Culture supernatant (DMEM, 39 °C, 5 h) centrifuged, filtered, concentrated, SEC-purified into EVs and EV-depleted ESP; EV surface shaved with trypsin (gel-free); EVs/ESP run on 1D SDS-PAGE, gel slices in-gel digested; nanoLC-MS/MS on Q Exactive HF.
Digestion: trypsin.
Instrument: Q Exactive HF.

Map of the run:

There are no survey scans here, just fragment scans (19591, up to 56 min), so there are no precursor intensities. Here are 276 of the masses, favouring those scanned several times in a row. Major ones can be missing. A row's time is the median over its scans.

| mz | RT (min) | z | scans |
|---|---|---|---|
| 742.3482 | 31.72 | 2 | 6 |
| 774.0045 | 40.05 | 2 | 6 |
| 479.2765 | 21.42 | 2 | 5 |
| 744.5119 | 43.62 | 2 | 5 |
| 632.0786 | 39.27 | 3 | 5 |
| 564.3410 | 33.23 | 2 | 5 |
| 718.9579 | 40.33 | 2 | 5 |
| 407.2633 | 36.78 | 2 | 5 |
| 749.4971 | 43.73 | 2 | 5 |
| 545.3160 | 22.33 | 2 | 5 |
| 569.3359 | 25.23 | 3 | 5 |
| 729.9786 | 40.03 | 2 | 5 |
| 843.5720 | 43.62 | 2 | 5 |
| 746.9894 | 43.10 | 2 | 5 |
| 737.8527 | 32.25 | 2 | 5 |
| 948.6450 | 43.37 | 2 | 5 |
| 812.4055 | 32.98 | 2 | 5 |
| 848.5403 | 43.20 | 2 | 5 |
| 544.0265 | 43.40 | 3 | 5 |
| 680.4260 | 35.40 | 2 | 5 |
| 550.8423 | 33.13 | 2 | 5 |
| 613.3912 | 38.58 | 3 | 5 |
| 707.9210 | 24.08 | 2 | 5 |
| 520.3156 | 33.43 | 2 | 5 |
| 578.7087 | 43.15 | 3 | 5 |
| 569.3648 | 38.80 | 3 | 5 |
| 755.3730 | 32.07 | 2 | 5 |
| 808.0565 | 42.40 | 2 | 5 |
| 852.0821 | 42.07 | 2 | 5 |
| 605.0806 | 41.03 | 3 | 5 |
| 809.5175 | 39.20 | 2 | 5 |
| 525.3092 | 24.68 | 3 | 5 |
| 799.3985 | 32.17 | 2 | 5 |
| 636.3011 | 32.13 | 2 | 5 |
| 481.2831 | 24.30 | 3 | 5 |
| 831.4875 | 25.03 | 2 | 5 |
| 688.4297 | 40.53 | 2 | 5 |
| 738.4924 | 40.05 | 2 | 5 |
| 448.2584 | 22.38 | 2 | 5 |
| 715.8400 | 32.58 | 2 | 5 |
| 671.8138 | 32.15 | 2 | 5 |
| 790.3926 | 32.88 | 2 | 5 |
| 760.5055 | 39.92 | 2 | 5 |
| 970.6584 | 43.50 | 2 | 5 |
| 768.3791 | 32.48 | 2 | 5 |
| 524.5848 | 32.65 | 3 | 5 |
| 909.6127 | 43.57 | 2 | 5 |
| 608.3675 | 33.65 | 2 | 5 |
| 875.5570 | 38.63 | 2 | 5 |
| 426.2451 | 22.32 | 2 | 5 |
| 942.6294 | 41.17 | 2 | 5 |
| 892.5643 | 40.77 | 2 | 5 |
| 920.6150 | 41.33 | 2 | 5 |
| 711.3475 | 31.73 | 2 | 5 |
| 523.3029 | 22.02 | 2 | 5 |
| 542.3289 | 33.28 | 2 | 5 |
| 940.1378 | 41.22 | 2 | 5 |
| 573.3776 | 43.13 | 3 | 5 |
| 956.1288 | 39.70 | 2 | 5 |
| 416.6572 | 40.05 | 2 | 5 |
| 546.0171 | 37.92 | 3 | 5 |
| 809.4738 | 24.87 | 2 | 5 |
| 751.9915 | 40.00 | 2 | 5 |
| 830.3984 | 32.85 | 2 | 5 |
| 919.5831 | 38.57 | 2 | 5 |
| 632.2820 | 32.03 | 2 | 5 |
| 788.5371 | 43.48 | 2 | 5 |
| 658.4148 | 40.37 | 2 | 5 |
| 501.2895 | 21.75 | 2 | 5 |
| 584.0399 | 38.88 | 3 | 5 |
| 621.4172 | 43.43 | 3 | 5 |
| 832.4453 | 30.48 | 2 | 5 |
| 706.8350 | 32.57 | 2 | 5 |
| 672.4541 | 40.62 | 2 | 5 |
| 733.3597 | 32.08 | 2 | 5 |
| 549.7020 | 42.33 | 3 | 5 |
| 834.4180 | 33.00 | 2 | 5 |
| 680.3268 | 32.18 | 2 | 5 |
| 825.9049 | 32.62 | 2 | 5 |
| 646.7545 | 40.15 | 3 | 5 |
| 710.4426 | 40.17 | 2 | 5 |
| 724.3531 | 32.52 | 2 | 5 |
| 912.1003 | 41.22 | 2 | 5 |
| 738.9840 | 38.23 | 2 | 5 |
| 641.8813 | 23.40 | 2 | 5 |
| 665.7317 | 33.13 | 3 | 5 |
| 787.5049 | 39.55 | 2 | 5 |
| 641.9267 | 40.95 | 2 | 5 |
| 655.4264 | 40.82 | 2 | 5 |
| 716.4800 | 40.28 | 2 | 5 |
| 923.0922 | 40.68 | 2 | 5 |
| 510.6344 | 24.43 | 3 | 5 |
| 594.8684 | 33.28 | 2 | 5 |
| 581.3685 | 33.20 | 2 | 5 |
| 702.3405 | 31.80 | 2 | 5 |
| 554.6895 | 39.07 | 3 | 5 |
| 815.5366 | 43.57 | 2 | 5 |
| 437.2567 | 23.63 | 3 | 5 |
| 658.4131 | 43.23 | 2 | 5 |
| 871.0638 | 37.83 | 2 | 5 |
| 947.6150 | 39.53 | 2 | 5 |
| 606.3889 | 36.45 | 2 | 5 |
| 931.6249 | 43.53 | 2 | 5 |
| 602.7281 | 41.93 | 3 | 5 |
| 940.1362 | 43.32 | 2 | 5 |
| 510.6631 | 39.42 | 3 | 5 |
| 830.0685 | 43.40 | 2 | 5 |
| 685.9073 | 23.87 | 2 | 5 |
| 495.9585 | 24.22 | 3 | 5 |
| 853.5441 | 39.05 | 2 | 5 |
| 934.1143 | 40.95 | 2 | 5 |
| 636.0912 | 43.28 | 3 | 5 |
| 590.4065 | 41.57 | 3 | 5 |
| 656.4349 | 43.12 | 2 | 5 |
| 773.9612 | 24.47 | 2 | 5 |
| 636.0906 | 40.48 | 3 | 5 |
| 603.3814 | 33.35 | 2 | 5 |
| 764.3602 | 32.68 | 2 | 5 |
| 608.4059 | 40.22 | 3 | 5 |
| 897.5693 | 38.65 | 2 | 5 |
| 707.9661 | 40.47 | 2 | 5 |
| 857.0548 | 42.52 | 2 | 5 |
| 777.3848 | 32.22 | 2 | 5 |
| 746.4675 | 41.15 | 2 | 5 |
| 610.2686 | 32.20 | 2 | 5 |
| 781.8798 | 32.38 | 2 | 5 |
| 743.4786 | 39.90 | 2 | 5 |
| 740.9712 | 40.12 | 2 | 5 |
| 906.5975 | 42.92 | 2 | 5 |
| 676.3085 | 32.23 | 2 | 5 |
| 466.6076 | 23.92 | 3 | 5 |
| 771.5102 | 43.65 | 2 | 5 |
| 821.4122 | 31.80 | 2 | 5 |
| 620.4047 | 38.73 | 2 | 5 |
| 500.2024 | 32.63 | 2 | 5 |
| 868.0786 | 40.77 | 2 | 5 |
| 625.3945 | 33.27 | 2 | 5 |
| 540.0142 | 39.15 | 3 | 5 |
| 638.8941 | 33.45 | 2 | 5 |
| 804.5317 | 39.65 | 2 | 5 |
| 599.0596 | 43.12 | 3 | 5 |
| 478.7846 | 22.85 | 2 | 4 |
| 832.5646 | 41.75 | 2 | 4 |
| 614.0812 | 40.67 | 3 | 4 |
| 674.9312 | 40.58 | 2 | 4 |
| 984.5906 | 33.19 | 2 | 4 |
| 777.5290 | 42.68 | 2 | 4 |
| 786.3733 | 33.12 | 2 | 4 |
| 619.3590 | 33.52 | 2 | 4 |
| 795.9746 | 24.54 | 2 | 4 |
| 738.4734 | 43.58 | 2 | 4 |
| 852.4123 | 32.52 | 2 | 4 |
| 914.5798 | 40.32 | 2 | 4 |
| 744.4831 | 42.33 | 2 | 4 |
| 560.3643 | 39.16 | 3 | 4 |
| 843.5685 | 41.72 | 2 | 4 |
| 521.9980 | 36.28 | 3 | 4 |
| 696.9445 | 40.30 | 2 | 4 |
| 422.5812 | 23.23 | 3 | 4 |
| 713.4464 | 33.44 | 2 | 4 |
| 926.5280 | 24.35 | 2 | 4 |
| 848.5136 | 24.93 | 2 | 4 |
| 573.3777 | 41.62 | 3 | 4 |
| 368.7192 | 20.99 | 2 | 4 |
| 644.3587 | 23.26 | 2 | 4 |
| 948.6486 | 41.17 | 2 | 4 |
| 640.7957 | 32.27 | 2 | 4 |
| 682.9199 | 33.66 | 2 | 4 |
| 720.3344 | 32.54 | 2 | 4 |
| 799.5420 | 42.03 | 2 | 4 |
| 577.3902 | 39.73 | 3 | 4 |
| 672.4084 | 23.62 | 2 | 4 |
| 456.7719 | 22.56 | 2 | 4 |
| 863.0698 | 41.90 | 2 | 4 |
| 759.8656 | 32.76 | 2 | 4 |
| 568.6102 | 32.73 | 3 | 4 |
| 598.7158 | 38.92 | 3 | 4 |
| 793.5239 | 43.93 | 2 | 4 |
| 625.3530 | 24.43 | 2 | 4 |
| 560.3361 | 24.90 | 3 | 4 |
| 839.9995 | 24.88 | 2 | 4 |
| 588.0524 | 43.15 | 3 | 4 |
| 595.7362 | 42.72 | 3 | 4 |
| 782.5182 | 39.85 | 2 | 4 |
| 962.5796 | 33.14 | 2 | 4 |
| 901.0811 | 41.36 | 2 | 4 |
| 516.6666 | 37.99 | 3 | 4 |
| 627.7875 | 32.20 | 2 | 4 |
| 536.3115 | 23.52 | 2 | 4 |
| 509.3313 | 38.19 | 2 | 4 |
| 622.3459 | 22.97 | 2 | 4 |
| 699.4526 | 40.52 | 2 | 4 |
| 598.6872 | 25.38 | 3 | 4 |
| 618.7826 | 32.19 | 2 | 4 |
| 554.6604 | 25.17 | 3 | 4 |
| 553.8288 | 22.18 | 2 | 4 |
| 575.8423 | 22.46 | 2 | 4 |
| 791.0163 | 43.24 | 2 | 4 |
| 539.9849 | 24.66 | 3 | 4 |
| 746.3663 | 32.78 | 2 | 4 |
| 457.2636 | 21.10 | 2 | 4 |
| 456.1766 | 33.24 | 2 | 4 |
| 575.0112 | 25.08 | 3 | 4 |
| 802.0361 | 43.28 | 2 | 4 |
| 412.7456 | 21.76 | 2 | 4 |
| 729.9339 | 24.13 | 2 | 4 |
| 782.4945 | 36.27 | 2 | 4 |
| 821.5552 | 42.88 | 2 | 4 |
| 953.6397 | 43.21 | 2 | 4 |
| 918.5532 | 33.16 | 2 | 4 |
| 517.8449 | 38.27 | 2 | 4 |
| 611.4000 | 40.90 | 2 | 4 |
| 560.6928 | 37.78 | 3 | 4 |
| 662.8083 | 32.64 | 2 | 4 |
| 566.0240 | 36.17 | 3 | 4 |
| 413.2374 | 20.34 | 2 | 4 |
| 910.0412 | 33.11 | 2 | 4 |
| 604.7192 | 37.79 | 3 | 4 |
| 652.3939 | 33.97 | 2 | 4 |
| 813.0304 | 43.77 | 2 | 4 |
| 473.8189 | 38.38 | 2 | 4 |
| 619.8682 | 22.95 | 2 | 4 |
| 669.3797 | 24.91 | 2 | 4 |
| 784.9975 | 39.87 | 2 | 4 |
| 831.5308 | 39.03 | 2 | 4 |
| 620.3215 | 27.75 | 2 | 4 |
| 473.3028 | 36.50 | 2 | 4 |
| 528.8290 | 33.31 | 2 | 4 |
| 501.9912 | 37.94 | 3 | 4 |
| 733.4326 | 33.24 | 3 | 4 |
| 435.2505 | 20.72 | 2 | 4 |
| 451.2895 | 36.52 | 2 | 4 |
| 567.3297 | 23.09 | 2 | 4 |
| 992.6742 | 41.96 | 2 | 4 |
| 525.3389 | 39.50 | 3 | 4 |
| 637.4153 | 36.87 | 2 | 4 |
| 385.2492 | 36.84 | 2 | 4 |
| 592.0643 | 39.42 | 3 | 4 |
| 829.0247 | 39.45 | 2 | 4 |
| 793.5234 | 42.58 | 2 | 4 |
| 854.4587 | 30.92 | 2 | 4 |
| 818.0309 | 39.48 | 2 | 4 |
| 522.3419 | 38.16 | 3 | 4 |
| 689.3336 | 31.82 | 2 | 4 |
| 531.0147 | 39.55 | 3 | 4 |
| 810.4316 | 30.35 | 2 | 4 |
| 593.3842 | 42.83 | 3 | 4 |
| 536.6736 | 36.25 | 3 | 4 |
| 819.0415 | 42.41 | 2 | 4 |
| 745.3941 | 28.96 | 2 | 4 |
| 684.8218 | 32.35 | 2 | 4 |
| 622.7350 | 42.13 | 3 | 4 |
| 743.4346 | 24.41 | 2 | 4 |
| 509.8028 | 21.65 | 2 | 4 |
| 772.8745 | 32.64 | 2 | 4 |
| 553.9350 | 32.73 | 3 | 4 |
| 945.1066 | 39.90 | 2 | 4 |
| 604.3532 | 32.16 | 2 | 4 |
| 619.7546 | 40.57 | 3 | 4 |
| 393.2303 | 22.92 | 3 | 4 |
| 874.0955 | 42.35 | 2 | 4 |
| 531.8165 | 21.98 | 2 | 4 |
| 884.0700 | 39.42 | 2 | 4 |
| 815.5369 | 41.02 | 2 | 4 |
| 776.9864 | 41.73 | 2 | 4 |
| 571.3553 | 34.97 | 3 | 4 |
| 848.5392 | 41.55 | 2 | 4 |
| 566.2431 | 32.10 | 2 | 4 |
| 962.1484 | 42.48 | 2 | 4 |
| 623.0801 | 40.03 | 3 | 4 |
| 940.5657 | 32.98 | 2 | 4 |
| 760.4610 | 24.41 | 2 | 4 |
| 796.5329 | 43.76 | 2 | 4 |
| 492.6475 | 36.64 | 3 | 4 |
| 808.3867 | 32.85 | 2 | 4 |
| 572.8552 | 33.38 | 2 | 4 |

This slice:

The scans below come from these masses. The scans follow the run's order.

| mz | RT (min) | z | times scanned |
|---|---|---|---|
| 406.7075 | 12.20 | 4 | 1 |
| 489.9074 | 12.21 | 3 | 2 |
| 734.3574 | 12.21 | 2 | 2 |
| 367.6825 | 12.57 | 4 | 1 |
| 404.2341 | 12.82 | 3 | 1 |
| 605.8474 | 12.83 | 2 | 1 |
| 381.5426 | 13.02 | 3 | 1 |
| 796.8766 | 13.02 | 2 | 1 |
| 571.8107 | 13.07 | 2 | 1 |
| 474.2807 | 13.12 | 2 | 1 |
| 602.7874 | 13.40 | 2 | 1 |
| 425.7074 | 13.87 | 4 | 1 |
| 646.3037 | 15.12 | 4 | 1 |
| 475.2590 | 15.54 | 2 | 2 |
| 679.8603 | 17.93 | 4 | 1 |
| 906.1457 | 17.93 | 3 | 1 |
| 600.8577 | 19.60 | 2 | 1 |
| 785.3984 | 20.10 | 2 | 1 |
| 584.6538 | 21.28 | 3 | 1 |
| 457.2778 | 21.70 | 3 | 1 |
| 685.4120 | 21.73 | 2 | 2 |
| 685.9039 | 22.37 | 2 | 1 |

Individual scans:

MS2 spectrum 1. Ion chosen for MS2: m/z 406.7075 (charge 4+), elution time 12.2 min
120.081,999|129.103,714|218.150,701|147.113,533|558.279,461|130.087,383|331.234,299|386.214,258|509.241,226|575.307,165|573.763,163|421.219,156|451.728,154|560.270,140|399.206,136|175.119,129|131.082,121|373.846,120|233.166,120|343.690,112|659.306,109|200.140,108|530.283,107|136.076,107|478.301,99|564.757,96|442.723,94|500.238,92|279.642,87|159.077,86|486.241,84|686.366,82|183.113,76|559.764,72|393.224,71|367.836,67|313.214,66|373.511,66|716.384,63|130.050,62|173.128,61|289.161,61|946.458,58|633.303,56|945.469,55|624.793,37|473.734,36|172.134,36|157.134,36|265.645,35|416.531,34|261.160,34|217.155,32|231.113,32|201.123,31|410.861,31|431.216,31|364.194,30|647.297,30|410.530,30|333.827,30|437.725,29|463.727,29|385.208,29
ID: RTYHKESDEFIAK, confident
Ion assignments:
120.081,F immonium
129.103,y1-H2O
218.150,y2
147.113,y1
558.279,b4
130.087,y1-NH3
331.234,y3
509.241,b8^2
573.763,b9^2
421.219,b3
451.728,b7^2
399.206,b6-H2O^2
233.166,internal FI-CO
343.690,b5^2
200.140,y2-H2O
530.283,a4
136.076,Y immonium
478.301,y4
564.757,b9-H2O^2
442.723,b7-H2O^2
500.238,b8-H2O^2
279.642,b4^2
393.224,a3
261.160,internal FI
201.123,y2-NH3
647.297,b10^2

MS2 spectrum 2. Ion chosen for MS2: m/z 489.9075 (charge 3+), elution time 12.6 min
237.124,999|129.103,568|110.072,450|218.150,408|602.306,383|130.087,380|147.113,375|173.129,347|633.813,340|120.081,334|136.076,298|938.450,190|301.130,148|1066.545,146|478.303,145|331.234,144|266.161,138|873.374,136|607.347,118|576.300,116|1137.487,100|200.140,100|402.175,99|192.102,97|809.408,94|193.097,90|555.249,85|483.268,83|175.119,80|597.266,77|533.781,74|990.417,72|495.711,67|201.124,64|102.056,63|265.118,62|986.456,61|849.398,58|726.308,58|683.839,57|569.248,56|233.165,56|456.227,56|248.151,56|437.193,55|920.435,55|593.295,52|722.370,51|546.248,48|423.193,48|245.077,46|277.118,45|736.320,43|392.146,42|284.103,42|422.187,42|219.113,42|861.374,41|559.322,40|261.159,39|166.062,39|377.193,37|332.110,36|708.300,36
Compared with scan 1, this peptide measures about 156.10 Da lighter. Recurring here: scan 1's y1, y2, y3 and y4. Shifted by that mass, divided by the ion's charge: scan 1's b3 to 265.118 (b2 here), b4 to 402.175 (b3 here), b9^2 to 495.711 (b8^2 here), b10^2 to 569.248 (b9^2 here).
ID: TYHKESDEFIAK, confident
Ion assignments:
237.124,a2
129.103,y1-H2O
110.072,H immonium
218.150,y2
602.306,y10^2
130.087,y1-NH3
147.113,y1
120.081,F immonium
136.076,Y immonium
938.450,y8
301.130,internal YH
1066.545,y9
478.303,y4
331.234,y3
266.161,internal HK
607.347,y5
1137.487,b9
200.140,y2-H2O
402.175,b3
809.408,y7
533.781,y9^2
990.417,b8
495.711,b8^2
201.124,y2-NH3
102.056,E immonium
265.118,b2
683.839,y11^2
569.248,b9^2
233.165,internal FI-CO
456.227,y11^3
920.435,y8-H2O
593.295,y10-H2O^2
722.370,y6
245.077,internal DE
277.118,internal EF
392.146,internal DEF
422.187,b7-H2O^2
861.374,b7
261.159,internal FI
332.110,internal ESD

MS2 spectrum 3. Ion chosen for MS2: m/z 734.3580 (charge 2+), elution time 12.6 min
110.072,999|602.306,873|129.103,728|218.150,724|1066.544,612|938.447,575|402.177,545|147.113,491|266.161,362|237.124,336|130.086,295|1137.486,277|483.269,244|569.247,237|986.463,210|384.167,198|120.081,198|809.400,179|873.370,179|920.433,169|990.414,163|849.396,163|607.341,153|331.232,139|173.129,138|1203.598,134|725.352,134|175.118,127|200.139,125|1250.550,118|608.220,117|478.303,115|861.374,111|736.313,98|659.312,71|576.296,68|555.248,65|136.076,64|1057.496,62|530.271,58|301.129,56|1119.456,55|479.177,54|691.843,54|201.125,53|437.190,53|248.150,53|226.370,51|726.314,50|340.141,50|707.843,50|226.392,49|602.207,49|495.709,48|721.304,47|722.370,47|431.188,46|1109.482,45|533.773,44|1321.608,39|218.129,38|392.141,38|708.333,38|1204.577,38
The same neutral mass as scan 2, at another charge and at about the same time. Shared peaks include scan 2's y4, y5, y6, y7, y8, y9, y9^2 and y10^2.
ID: TYHKESDEFIAK, confident
Ion assignments:
110.072,H immonium
602.306,y10^2
129.103,y1-H2O
218.150,y2
1066.544,y9
938.447,y8
402.177,b3
147.113,y1
266.161,internal HK
237.124,a2
130.086,y1-NH3
1137.486,b9
569.247,b9^2
384.167,b3-H2O
120.081,F immonium
809.400,y7
920.433,y8-H2O
990.414,b8
607.341,y5
331.232,y3
1203.598,y10
725.352,parent-H2O^2
200.139,y2-H2O
1250.550,b10
478.303,y4
861.374,b7
659.312,b5
136.076,Y immonium
530.271,b4
301.129,internal YH
1119.456,b9-H2O
479.177,internal SDEF
201.125,y2-NH3
495.709,b8^2
722.370,y6
431.188,b7^2
1109.482,a9
533.773,y9^2
1321.608,b11
392.141,internal DEF

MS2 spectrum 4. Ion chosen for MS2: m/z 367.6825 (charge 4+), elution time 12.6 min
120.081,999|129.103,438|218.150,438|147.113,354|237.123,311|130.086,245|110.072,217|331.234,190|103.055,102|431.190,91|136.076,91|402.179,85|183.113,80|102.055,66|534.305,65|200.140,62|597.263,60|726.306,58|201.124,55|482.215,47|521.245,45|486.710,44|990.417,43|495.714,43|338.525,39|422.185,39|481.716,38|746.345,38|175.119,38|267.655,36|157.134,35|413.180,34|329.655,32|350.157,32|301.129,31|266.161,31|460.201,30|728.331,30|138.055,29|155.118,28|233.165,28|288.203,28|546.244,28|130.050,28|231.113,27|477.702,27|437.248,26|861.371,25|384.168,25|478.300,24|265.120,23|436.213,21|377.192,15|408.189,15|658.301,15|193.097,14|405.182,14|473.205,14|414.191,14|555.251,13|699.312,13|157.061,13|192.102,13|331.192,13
The same neutral mass as scan 2, at another charge and at about the same time. The peaks in common include scan 2's b3, b7, b8, b8^2, y1, y2, y3 and y4.
ID: TYHKESDEFIAK, confident
Ion assignments:
120.081,F immonium
129.103,y1-H2O
218.150,y2
147.113,y1
237.123,a2
130.086,y1-NH3
110.072,H immonium
331.234,y3
431.190,b7^2
136.076,Y immonium
402.179,b3
102.055,E immonium
200.140,y2-H2O
201.124,y2-NH3
486.710,b8-H2O^2
990.417,b8
495.714,b8^2
422.185,b7-H2O^2
746.345,b6
301.129,internal YH
266.161,internal HK
460.201,internal KESD
728.331,b6-H2O
861.371,b7
384.168,b3-H2O
478.300,y4
265.120,b2

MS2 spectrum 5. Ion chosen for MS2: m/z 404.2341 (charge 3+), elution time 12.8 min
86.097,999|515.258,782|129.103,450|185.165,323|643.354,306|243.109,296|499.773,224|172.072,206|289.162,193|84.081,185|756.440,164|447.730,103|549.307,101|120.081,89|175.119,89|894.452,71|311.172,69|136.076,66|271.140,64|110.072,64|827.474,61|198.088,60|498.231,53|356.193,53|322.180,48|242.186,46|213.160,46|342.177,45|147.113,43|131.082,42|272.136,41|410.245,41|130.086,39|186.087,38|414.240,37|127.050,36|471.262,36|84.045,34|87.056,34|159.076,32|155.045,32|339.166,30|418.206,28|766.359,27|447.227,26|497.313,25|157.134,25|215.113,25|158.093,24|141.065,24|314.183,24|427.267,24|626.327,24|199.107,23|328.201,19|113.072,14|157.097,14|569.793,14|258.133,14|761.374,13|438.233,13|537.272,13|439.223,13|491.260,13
ID: IVGNALKPENR, confident
Ion assignments:
86.097,L/I immonium
515.258,y4
129.103,internal VG-CO
185.165,a2
643.354,y5
243.109,internal GNA
499.773,y9^2
172.072,internal GN
289.162,y2
84.081,K-NH3 immonium
756.440,y6
549.307,y10^2
175.119,y1
271.140,internal VGN
827.474,y7
498.231,y4-NH3
356.193,internal GNAL
322.180,y5^2
242.186,a3
213.160,b2
342.177,internal VGNA
272.136,y2-NH3
186.087,internal NA
414.240,y7^2
471.262,y8^2
84.045,E-H2O immonium
87.056,N immonium
418.206,y3
158.093,y1-NH3
427.267,internal NALK
626.327,y5-NH3
157.097,internal VG
258.133,y4^2
438.233,b5-NH3
491.260,y9-NH3^2

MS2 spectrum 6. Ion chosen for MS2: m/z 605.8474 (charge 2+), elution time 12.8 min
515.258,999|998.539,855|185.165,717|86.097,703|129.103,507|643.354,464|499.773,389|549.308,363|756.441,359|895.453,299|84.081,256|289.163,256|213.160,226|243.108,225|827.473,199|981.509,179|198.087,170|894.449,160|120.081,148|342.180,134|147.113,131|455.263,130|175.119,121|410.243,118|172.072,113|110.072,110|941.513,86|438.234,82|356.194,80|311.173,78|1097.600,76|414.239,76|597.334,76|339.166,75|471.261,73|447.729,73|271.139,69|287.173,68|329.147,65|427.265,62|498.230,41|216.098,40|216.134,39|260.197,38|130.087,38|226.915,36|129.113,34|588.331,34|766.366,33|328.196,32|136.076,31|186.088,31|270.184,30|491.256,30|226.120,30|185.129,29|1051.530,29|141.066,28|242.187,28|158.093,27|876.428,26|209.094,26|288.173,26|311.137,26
Same neutral mass as scan 5, in a different charge state and at about the same time. The peaks in common include that scan's y4, y5, y6, y7, y7^2, y8^2, y9^2 and y10^2.
ID: IVGNALKPENR, confident
Ion assignments:
515.258,y4
998.539,y9
185.165,a2
86.097,L/I immonium
643.354,y5
499.773,y9^2
549.308,y10^2
756.441,y6
84.081,K-NH3 immonium
289.163,y2
213.160,b2
243.108,internal GNA
827.473,y7
981.509,y9-NH3
342.180,internal VGNA
455.263,b5
175.119,y1
172.072,internal GN
941.513,y8
438.234,b5-NH3
356.194,internal GNAL
1097.600,y10
414.239,y7^2
597.334,parent-NH3^2
471.261,y8^2
271.139,internal VGN
427.265,a5
498.230,y4-NH3
129.113,R immonium
186.088,internal NA
270.184,b3
491.256,y9-NH3^2
185.129,internal AL
242.187,a3
158.093,y1-NH3

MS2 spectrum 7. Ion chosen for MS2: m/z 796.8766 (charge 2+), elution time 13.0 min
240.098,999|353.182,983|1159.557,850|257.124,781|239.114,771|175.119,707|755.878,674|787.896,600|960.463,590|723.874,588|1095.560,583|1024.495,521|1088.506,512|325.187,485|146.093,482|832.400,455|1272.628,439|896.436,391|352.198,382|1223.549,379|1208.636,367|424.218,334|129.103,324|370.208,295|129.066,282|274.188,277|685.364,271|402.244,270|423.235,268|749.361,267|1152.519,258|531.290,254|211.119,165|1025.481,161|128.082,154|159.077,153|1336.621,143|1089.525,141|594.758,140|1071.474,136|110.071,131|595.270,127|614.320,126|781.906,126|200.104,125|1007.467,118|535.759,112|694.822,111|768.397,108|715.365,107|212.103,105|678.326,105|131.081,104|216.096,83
ID: QQIAQQM(+15.99)AM(+15.99)EQVR, confident
Ion assignments:
240.098,b2-NH3
353.182,b3-NH3
1159.557,y10-CH4SO
257.124,b2
239.114,b2-H2O
175.119,y1
960.463,y8-CH4SO
832.400,y7-CH4SO
352.198,b3-H2O
1223.549,y10
424.218,b4-NH3
370.208,b3
274.188,y2
685.364,y6-CH4SO
402.244,y3
423.235,b4-H2O
749.361,y6
1152.519,y9
531.290,y4
1336.621,y11
200.104,internal AQ
678.326,y5

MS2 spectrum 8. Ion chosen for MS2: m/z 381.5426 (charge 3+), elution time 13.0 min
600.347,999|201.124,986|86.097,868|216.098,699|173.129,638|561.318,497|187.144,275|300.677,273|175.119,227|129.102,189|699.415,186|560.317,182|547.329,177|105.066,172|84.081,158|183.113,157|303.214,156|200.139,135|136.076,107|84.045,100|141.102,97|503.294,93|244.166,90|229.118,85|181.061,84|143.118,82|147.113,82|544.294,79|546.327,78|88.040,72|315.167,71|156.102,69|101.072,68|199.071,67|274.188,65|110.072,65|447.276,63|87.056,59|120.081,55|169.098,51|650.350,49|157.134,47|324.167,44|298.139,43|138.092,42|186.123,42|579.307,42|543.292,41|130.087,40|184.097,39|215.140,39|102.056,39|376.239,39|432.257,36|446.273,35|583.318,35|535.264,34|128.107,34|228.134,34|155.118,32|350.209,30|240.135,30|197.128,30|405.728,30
ID: DLSQVPAEKR, confident
Ion assignments:
600.347,y5
201.124,a2
86.097,L/I immonium
216.098,internal SQ
300.677,y5^2
175.119,y1
699.415,y6
84.081,K-NH3 immonium
303.214,y2
200.139,internal QV-CO
84.045,E-H2O immonium
141.102,internal PA-CO
503.294,y4
229.118,b2
88.040,a1
315.167,internal SQV
101.072,Q immonium
169.098,internal PA
298.139,b3-H2O
102.056,E immonium
432.257,y3
583.318,y5-NH3
228.134,internal QV
350.209,y6^2
197.128,internal VP
405.728,y7-NH3^2

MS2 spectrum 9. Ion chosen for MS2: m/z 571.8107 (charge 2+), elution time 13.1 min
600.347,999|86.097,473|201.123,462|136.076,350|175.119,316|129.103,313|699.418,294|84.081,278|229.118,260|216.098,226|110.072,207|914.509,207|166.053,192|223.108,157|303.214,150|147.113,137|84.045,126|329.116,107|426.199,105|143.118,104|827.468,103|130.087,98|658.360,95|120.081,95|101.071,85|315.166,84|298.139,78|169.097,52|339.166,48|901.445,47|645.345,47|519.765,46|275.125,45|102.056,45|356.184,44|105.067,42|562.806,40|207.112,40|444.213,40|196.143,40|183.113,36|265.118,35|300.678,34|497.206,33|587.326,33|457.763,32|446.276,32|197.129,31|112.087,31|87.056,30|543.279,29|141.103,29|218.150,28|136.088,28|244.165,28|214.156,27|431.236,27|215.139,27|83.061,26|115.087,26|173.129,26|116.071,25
Same neutral mass as scan 8, at another charge and at about the same time. Shared peaks include scan 8's b2, y1, y2, y5, y5^2 and y6.
ID: DLSQVPAEKR, confident
Ion assignments:
600.347,y5
86.097,L/I immonium
201.123,a2
175.119,y1
699.418,y6
84.081,K-NH3 immonium
229.118,b2
216.098,internal SQ
914.509,y8
303.214,y2
84.045,E-H2O immonium
426.199,b4-H2O
827.468,y7
101.071,Q immonium
315.166,internal SQV
298.139,b3-H2O
169.097,internal PA
102.056,E immonium
562.806,parent-H2O^2
444.213,b4
300.678,y5^2
457.763,y8^2
197.129,internal VP
112.087,R-NH3 immonium
543.279,b5
141.103,internal PA-CO

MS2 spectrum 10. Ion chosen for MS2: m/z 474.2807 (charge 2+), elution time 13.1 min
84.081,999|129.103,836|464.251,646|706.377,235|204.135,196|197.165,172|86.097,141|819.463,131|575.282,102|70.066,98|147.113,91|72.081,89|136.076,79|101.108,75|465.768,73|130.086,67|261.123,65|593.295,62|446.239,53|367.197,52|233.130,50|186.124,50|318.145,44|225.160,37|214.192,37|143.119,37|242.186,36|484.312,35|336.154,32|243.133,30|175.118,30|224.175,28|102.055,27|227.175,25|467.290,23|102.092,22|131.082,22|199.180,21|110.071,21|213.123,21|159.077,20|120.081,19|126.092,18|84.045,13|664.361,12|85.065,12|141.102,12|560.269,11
ID: KILEPYGK, confident
Ion assignments:
84.081,K-NH3 immonium
129.103,y1-H2O
464.251,y4
706.377,y6
204.135,y2
86.097,L/I immonium
819.463,y7
575.282,y5-H2O
70.066,P immonium
147.113,y1
136.076,Y immonium
101.108,a1
465.768,parent-NH3^2
130.086,y1-NH3
261.123,internal PY
593.295,y5
446.239,y4-H2O
367.197,y3
233.130,internal PY-CO
186.124,y2-H2O
318.145,internal PYG
225.160,b2-NH3
214.192,a2
242.186,b2
484.312,b4
243.133,internal LE
224.175,b2-H2O
102.055,E immonium
227.175,internal IL
467.290,b4-NH3
199.180,internal IL-CO
84.045,E-H2O immonium

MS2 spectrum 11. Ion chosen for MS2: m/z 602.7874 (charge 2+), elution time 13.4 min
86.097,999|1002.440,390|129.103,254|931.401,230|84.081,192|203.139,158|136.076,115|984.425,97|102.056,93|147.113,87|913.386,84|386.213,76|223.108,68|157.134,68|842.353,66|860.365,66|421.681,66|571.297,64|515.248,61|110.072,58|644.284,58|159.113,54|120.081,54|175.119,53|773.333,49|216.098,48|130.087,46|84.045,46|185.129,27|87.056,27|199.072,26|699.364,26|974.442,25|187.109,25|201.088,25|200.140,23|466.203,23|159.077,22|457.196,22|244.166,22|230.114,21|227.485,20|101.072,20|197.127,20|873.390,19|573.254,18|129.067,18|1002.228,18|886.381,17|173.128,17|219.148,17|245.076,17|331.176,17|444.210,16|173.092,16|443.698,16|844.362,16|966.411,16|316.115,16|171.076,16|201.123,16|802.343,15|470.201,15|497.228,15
ID: AKDEAEESAAIA, likely; or AKDEAEESAALA, unlikely
The I/L forms fit the peaks equally well.
Ion assignments for the leading candidate:
86.097,L/I immonium
1002.440,b10
931.401,b9
84.081,K-NH3 immonium
203.139,y2
984.425,b10-H2O
102.056,E immonium
913.386,b9-H2O
842.353,b8-H2O
860.365,b8
421.681,b8-H2O^2
515.248,b5
644.284,b6
773.333,b7
84.045,E-H2O immonium
185.129,y2-H2O
974.442,a10
201.088,internal EA
200.140,b2
466.203,b9^2
159.077,internal SA
457.196,b9-H2O^2
230.114,internal SAA
245.076,internal DE
444.210,b4
173.092,internal EA-CO
316.115,internal DEA

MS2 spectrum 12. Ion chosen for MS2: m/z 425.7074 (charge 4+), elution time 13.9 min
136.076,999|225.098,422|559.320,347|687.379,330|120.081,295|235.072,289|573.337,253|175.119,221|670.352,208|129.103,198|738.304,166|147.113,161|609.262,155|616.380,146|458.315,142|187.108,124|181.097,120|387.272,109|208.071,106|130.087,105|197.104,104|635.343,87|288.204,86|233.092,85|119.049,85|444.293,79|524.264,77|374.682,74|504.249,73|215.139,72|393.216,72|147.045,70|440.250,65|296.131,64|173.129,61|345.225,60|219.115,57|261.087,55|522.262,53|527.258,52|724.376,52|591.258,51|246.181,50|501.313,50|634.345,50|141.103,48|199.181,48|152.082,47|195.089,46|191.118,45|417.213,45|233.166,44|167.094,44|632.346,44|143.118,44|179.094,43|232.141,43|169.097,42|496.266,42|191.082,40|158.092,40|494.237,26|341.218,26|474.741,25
ID: SHPAFAHLSETEM(+15.99)VK, probable
Ion assignments:
225.098,b2
120.081,F immonium
129.103,y1-H2O
147.113,y1
130.087,y1-NH3
197.104,a2
374.682,b7^2
504.249,y4-H2O
393.216,y3
522.262,y4
246.181,y2
474.741,b9^2

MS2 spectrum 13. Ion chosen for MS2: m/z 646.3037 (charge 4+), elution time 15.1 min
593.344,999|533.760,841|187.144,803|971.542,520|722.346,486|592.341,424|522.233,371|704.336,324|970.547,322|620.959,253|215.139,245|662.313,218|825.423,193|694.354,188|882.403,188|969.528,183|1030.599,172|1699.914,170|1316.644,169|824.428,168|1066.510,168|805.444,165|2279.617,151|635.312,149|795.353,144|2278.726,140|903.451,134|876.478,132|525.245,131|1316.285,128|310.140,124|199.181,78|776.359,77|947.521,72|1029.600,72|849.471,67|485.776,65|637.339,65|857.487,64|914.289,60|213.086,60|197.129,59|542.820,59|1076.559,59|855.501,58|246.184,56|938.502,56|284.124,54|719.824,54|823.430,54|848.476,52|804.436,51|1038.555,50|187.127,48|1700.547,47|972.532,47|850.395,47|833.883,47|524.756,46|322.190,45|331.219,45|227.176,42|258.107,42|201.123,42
ID: RSYDISPPDLDAADPNSAHNDRR, probable
Ion assignments:
533.760,y9^2
722.346,b6
522.233,b4
704.336,b6-H2O
620.959,y17^3
662.313,y12^2
694.354,a6
882.403,y16^2
1066.510,y9
635.312,b5
525.245,y9-NH3^2
310.140,internal PPD
776.359,y14^2
284.124,internal ADP
719.824,y13^2
833.883,y15^2
524.756,y9-H2O^2
331.219,y2
258.107,internal DAA

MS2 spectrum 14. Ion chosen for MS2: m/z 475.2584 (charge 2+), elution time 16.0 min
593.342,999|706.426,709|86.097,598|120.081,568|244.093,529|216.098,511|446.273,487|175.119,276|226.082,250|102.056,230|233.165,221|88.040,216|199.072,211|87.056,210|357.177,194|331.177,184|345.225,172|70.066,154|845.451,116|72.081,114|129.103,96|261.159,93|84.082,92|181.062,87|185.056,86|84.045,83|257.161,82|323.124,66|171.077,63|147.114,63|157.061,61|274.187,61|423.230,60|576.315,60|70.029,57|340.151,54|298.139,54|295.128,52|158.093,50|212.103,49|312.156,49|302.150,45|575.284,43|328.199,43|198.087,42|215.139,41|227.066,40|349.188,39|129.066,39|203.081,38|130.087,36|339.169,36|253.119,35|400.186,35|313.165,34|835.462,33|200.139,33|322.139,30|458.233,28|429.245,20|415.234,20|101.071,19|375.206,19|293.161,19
ID: NELFTAVR, confident
Ion assignments:
593.342,y5
706.426,y6
86.097,L/I immonium
120.081,F immonium
244.093,b2
216.098,a2
446.273,y4
175.119,y1
226.082,b2-H2O
102.056,E immonium
233.165,internal LF-CO
87.056,a1
357.177,b3
345.225,y3
72.081,V immonium
261.159,internal LF
84.045,E-H2O immonium
257.161,y2-NH3
274.187,y2
576.315,y5-NH3
340.151,b3-NH3
158.093,y1-NH3
328.199,y3-NH3
227.066,b2-NH3
339.169,b3-H2O
835.462,y7
429.245,y4-NH3

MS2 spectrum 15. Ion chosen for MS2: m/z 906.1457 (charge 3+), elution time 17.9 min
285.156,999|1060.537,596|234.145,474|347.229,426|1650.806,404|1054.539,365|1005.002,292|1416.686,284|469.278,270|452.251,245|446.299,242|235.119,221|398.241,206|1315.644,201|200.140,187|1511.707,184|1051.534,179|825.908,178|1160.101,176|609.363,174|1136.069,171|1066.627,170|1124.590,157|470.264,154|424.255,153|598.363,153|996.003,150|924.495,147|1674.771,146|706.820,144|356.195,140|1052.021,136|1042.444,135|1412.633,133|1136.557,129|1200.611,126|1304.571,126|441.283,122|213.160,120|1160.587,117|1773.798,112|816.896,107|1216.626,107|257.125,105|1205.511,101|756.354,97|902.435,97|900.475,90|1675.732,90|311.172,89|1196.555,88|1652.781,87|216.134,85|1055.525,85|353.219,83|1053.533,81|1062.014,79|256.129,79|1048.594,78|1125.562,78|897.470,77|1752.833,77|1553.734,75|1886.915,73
ID: GQVLAKPGTITPHTDFESEVYVLSK, confident
Ion assignments:
285.156,b3
1060.537,y19^2
234.145,y2
347.229,y3
1650.806,y14
1054.539,b20^2
1005.002,b19^2
1416.686,y12
469.278,b5
452.251,b5-NH3
446.299,y4
235.119,internal PH
398.241,b4
1315.644,y11
200.140,internal AK
1051.534,y19-H2O^2
825.908,y14^2
1160.101,y21^2
609.363,y5
1136.069,b21^2
1066.627,b11
1124.590,y20^2
470.264,internal PGTIT
996.003,b19-H2O^2
924.495,y8
1052.021,y19-NH3^2
1200.611,y10
441.283,a5
213.160,internal VL
816.896,y14-H2O^2
1216.626,y22^2
900.475,parent-NH3^3
216.134,y2-H2O
1053.533,y9
256.129,internal PGT
1553.734,y13

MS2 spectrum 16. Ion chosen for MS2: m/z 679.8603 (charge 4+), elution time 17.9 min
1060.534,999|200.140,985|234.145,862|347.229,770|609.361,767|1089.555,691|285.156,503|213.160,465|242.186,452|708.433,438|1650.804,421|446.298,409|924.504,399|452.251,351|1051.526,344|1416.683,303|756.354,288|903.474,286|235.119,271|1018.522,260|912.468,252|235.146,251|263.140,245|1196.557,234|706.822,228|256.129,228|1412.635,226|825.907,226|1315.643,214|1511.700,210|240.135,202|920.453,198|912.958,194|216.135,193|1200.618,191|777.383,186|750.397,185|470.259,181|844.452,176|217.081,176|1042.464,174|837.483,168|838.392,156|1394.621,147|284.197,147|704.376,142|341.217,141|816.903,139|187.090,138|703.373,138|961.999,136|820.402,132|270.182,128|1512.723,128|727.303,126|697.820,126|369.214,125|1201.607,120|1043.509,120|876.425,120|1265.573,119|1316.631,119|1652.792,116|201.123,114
The same neutral mass as scan 15, in a different charge state and at about the same time. Shared peaks include that scan's y5, y8, y10, y11, y12, y14, y14^2 and y19^2.
ID: GQVLAKPGTITPHTDFESEVYVLSK, confident
Ion assignments:
1060.534,y19^2
200.140,internal AK
234.145,y2
347.229,y3
609.361,y5
285.156,b3
213.160,internal VL
708.433,y6
1650.804,y14
446.298,y4
924.504,y8
452.251,b5-NH3
1051.526,y19-H2O^2
1416.683,y12
235.119,internal PH
235.146,internal VY-CO
263.140,internal VY
256.129,internal PGT
825.907,y14^2
1315.643,y11
216.135,y2-H2O
1200.618,y10
777.383,y13^2
750.397,b15-NH3^2
470.259,internal PGTIT
844.452,y23^3
217.081,internal TD
284.197,internal VLA
341.217,internal QVL
816.903,y14-H2O^2
727.303,internal PHTDFE
369.214,internal PGTI
876.425,y15^2
201.123,internal LS

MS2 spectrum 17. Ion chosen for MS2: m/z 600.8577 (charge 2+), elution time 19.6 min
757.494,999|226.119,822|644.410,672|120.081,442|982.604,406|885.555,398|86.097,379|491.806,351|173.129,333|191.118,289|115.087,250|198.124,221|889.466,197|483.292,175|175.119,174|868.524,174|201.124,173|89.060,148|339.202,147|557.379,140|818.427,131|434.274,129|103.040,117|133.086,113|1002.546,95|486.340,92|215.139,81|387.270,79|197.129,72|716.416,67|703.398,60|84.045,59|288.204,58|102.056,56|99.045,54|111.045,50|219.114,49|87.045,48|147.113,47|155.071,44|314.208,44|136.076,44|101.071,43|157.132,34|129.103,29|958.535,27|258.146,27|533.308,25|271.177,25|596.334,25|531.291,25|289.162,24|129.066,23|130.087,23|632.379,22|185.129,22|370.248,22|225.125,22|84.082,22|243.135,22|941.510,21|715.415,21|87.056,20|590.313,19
ID: AFPQLSAVVLR, confident
Ion assignments:
757.494,y7
226.119,internal PQ
644.410,y6
120.081,F immonium
982.604,y9
885.555,y8
86.097,L/I immonium
491.806,y9^2
173.129,internal LS-CO
191.118,a2
198.124,internal PQ-CO
483.292,y9-NH3^2
175.119,y1
868.524,y8-NH3
201.124,internal LS
339.202,internal PQL
557.379,y5
434.274,y8-H2O^2
486.340,y4
387.270,y3
84.045,Q-NH3 immonium
288.204,y2
219.114,b2
101.071,Q immonium
258.146,internal SAV
271.177,y2-NH3
370.248,y3-NH3

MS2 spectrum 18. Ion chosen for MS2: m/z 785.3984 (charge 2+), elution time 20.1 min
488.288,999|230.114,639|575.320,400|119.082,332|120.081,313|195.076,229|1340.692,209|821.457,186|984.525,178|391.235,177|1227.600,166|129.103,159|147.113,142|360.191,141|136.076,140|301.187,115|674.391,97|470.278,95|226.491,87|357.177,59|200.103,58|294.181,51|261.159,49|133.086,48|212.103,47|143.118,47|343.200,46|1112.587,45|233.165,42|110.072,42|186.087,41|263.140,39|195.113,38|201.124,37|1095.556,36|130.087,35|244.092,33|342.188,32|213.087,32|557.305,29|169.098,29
ID: TQLDQYFVSPPFK, confident
Ion assignments:
488.288,y4
230.114,b2
575.320,y5
120.081,F immonium
1340.692,y11
821.457,y7
984.525,y8
391.235,y3
1227.600,y10
129.103,y1-H2O
147.113,y1
136.076,Y immonium
674.391,y6
470.278,y4-H2O
357.177,internal QLD
294.181,y2
212.103,b2-H2O
343.200,b3
1112.587,y9
195.113,internal PP
1095.556,y9-NH3
130.087,y1-NH3
244.092,internal DQ
213.087,b2-NH3
557.305,y5-H2O

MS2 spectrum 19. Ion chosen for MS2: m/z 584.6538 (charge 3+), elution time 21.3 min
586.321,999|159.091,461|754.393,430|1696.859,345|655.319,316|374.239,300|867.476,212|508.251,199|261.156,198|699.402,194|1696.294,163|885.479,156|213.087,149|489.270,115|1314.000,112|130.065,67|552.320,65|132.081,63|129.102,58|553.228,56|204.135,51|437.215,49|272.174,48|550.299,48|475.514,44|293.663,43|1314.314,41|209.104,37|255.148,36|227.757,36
ID: VEHAAFVIWLPDLGGK, confident
Ion assignments:
586.321,y6
159.091,W immonium
754.393,b7
655.319,b6
374.239,y4
867.476,b8
508.251,b5
261.156,y3
699.402,y7
885.479,y8
213.087,internal PD
489.270,y5
129.102,y1-H2O
204.135,y2
437.215,b4
293.663,y6^2
209.104,internal HA

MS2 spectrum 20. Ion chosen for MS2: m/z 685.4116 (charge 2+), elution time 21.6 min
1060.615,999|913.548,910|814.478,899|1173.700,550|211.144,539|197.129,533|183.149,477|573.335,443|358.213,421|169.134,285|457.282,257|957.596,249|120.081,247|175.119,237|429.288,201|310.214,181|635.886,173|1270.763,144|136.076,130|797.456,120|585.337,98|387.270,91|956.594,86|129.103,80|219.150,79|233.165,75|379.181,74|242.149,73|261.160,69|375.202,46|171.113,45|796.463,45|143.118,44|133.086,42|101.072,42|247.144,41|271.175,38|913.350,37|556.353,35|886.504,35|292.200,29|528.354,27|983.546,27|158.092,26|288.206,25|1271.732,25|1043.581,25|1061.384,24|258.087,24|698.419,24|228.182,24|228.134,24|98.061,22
ID: VPLFVQIGEVIR, confident
Ion assignments:
1060.615,y9
913.548,y8
814.478,y7
1173.700,y10
211.144,internal PL
197.129,b2
183.149,internal PL-CO
573.335,y5
358.213,internal PLF
169.134,a2
457.282,b4
120.081,F immonium
175.119,y1
429.288,a4
310.214,b3
635.886,y11^2
1270.763,y11
797.456,y7-NH3
585.337,internal PLFVQ
387.270,y3
219.150,internal FV-CO
233.165,internal LF-CO
242.149,internal QI
261.160,internal LF
375.202,internal FVQ
171.113,internal IG
796.463,y7-H2O
143.118,internal IG-CO
101.072,Q immonium
247.144,internal FV
271.175,y2-NH3
556.353,b5
292.200,b3-H2O
528.354,a5
983.546,b9
158.092,y1-NH3
288.206,y2
1043.581,y9-NH3
698.419,internal PLFVQI
228.134,internal VQ

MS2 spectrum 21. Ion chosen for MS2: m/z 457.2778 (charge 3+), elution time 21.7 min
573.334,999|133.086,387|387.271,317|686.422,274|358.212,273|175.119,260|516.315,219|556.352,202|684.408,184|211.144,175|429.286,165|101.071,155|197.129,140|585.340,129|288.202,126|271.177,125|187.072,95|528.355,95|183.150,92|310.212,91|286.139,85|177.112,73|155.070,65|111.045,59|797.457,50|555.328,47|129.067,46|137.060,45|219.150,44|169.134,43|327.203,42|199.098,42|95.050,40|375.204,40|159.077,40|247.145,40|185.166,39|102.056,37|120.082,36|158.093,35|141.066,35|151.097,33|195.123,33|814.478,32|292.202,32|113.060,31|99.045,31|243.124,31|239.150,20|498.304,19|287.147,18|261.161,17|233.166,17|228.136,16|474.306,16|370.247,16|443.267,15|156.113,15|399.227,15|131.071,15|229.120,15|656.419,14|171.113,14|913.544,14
Same neutral mass as scan 20, at another charge and at about the same time. Recurring here: that scan's b3, b5, y1, y2, y3, y5, y7 and y8.
ID: VPLFVQIGEVIR, confident
Ion assignments:
573.334,y5
387.271,y3
686.422,y6
358.212,internal PLF
175.119,y1
516.315,y4
556.352,b5
684.408,b6
211.144,internal PL
101.071,Q immonium
197.129,b2
585.340,internal PLFVQ
288.202,y2
271.177,y2-NH3
187.072,internal GE
528.355,a5
183.150,internal PL-CO
310.212,b3
286.139,internal GEV
797.457,y7-NH3
555.328,y5-H2O
219.150,internal FV-CO
169.134,a2
375.204,internal FVQ
159.077,internal GE-CO
247.145,internal FV
102.056,E immonium
120.082,F immonium
158.093,y1-NH3
814.478,y7
292.202,b3-H2O
498.304,y4-H2O
261.161,internal LF
233.166,internal LF-CO
228.136,internal VQ
370.247,y3-NH3
399.227,y7-NH3^2
229.120,internal EV
171.113,internal IG
913.544,y8

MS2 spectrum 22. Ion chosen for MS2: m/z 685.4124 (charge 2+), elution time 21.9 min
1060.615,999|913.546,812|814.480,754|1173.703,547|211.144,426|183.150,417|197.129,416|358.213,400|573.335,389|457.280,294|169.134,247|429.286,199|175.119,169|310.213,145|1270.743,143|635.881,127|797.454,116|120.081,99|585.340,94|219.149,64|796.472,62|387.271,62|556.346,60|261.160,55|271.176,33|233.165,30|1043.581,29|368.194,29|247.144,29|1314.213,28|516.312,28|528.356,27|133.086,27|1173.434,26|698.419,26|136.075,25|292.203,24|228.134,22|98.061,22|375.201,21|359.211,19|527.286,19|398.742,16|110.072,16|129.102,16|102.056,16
The same neutral mass as scan 21, in a different charge state and at about the same time. Recurring here: scan 21's b3, b5, y1, y3, y4, y5, y7 and y8.
ID: VPLFVQIGEVIR, confident
Ion assignments:
1060.615,y9
913.546,y8
814.480,y7
1173.703,y10
211.144,internal PL
183.150,internal PL-CO
197.129,b2
358.213,internal PLF
573.335,y5
457.280,b4
169.134,a2
429.286,a4
175.119,y1
310.213,b3
1270.743,y11
635.881,y11^2
797.454,y7-NH3
120.081,F immonium
585.340,internal PLFVQ
219.149,internal FV-CO
796.472,y7-H2O
387.271,y3
556.346,b5
261.160,internal LF
271.176,y2-NH3
233.165,internal LF-CO
1043.581,y9-NH3
247.144,internal FV
516.312,y4
528.356,a5
698.419,internal PLFVQI
292.203,b3-H2O
228.134,internal VQ
375.201,internal FVQ
398.742,y7-H2O^2
102.056,E immonium

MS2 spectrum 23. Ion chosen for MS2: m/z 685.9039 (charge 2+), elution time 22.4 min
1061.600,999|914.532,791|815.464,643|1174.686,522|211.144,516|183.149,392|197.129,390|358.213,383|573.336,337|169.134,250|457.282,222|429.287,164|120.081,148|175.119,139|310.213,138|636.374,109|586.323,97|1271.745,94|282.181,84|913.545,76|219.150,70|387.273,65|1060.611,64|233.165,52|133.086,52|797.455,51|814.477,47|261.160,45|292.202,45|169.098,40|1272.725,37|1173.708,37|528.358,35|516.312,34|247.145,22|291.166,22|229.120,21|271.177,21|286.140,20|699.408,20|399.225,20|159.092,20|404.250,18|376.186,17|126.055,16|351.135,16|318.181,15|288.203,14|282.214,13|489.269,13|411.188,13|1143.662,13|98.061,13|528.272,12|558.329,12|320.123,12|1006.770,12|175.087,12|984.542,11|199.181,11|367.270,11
Against scan 21, this peptide measures about 0.98 Da heavier. Shared peaks include scan 21's b2, b3, y1, y2, y3, y4 and y5. Moved by the same mass: that scan's y7 to 815.464, y8 to 914.532.
ID: VPLFVQ(+0.98)IGEVIR, confident
Ion assignments:
1061.600,y9
914.532,y8
815.464,y7
1174.686,y10
211.144,internal PL
183.149,internal PL-CO
197.129,b2
358.213,internal PLF
573.336,y5
169.134,a2
457.282,b4
429.287,a4
120.081,F immonium
175.119,y1
310.213,b3
636.374,y11^2
586.323,internal PLFVQ(+0.98)
1271.745,y11
219.150,internal FV-CO
387.273,y3
233.165,internal LF-CO
797.455,y7-H2O
261.160,internal LF
292.202,b3-H2O
516.312,y4
247.145,internal FV
229.120,internal VQ(+0.98)
271.177,y2-NH3
286.140,internal GEV
699.408,internal PLFVQ(+0.98)I
399.225,internal VQ(+0.98)IG
376.186,internal FVQ(+0.98)
288.203,y2
489.269,internal LFVQ(+0.98)
984.542,b9

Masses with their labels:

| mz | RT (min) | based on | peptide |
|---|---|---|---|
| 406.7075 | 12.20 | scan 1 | RTYHKESDEFIAK |
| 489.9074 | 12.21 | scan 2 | TYHKESDEFIAK |
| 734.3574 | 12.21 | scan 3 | TYHKESDEFIAK |
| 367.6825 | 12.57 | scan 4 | TYHKESDEFIAK |
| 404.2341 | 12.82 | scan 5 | IVGNALKPENR |
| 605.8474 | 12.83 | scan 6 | IVGNALKPENR |
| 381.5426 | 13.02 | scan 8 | DLSQVPAEKR |
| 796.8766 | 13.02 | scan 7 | QQIAQQM(+15.99)AM(+15.99)EQVR |
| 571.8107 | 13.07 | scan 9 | DLSQVPAEKR |
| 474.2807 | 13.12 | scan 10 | KILEPYGK |
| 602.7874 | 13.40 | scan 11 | AKDEAEESAAIA (I or L uncertain) |
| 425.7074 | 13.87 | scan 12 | SHPAFAHLSETEM(+15.99)VK |
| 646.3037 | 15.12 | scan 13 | RSYDISPPDLDAADPNSAHNDRR |
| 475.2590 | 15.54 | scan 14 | NELFTAVR |
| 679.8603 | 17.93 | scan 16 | GQVLAKPGTITPHTDFESEVYVLSK |
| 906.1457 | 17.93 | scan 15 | GQVLAKPGTITPHTDFESEVYVLSK |
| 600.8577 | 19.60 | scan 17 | AFPQLSAVVLR |
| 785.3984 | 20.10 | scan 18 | TQLDQYFVSPPFK |
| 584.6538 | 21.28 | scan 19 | VEHAAFVIWLPDLGGK |
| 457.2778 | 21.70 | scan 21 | VPLFVQIGEVIR |
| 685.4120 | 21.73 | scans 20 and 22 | VPLFVQIGEVIR |
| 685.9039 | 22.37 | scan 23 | VPLFVQ(+0.98)IGEVIR |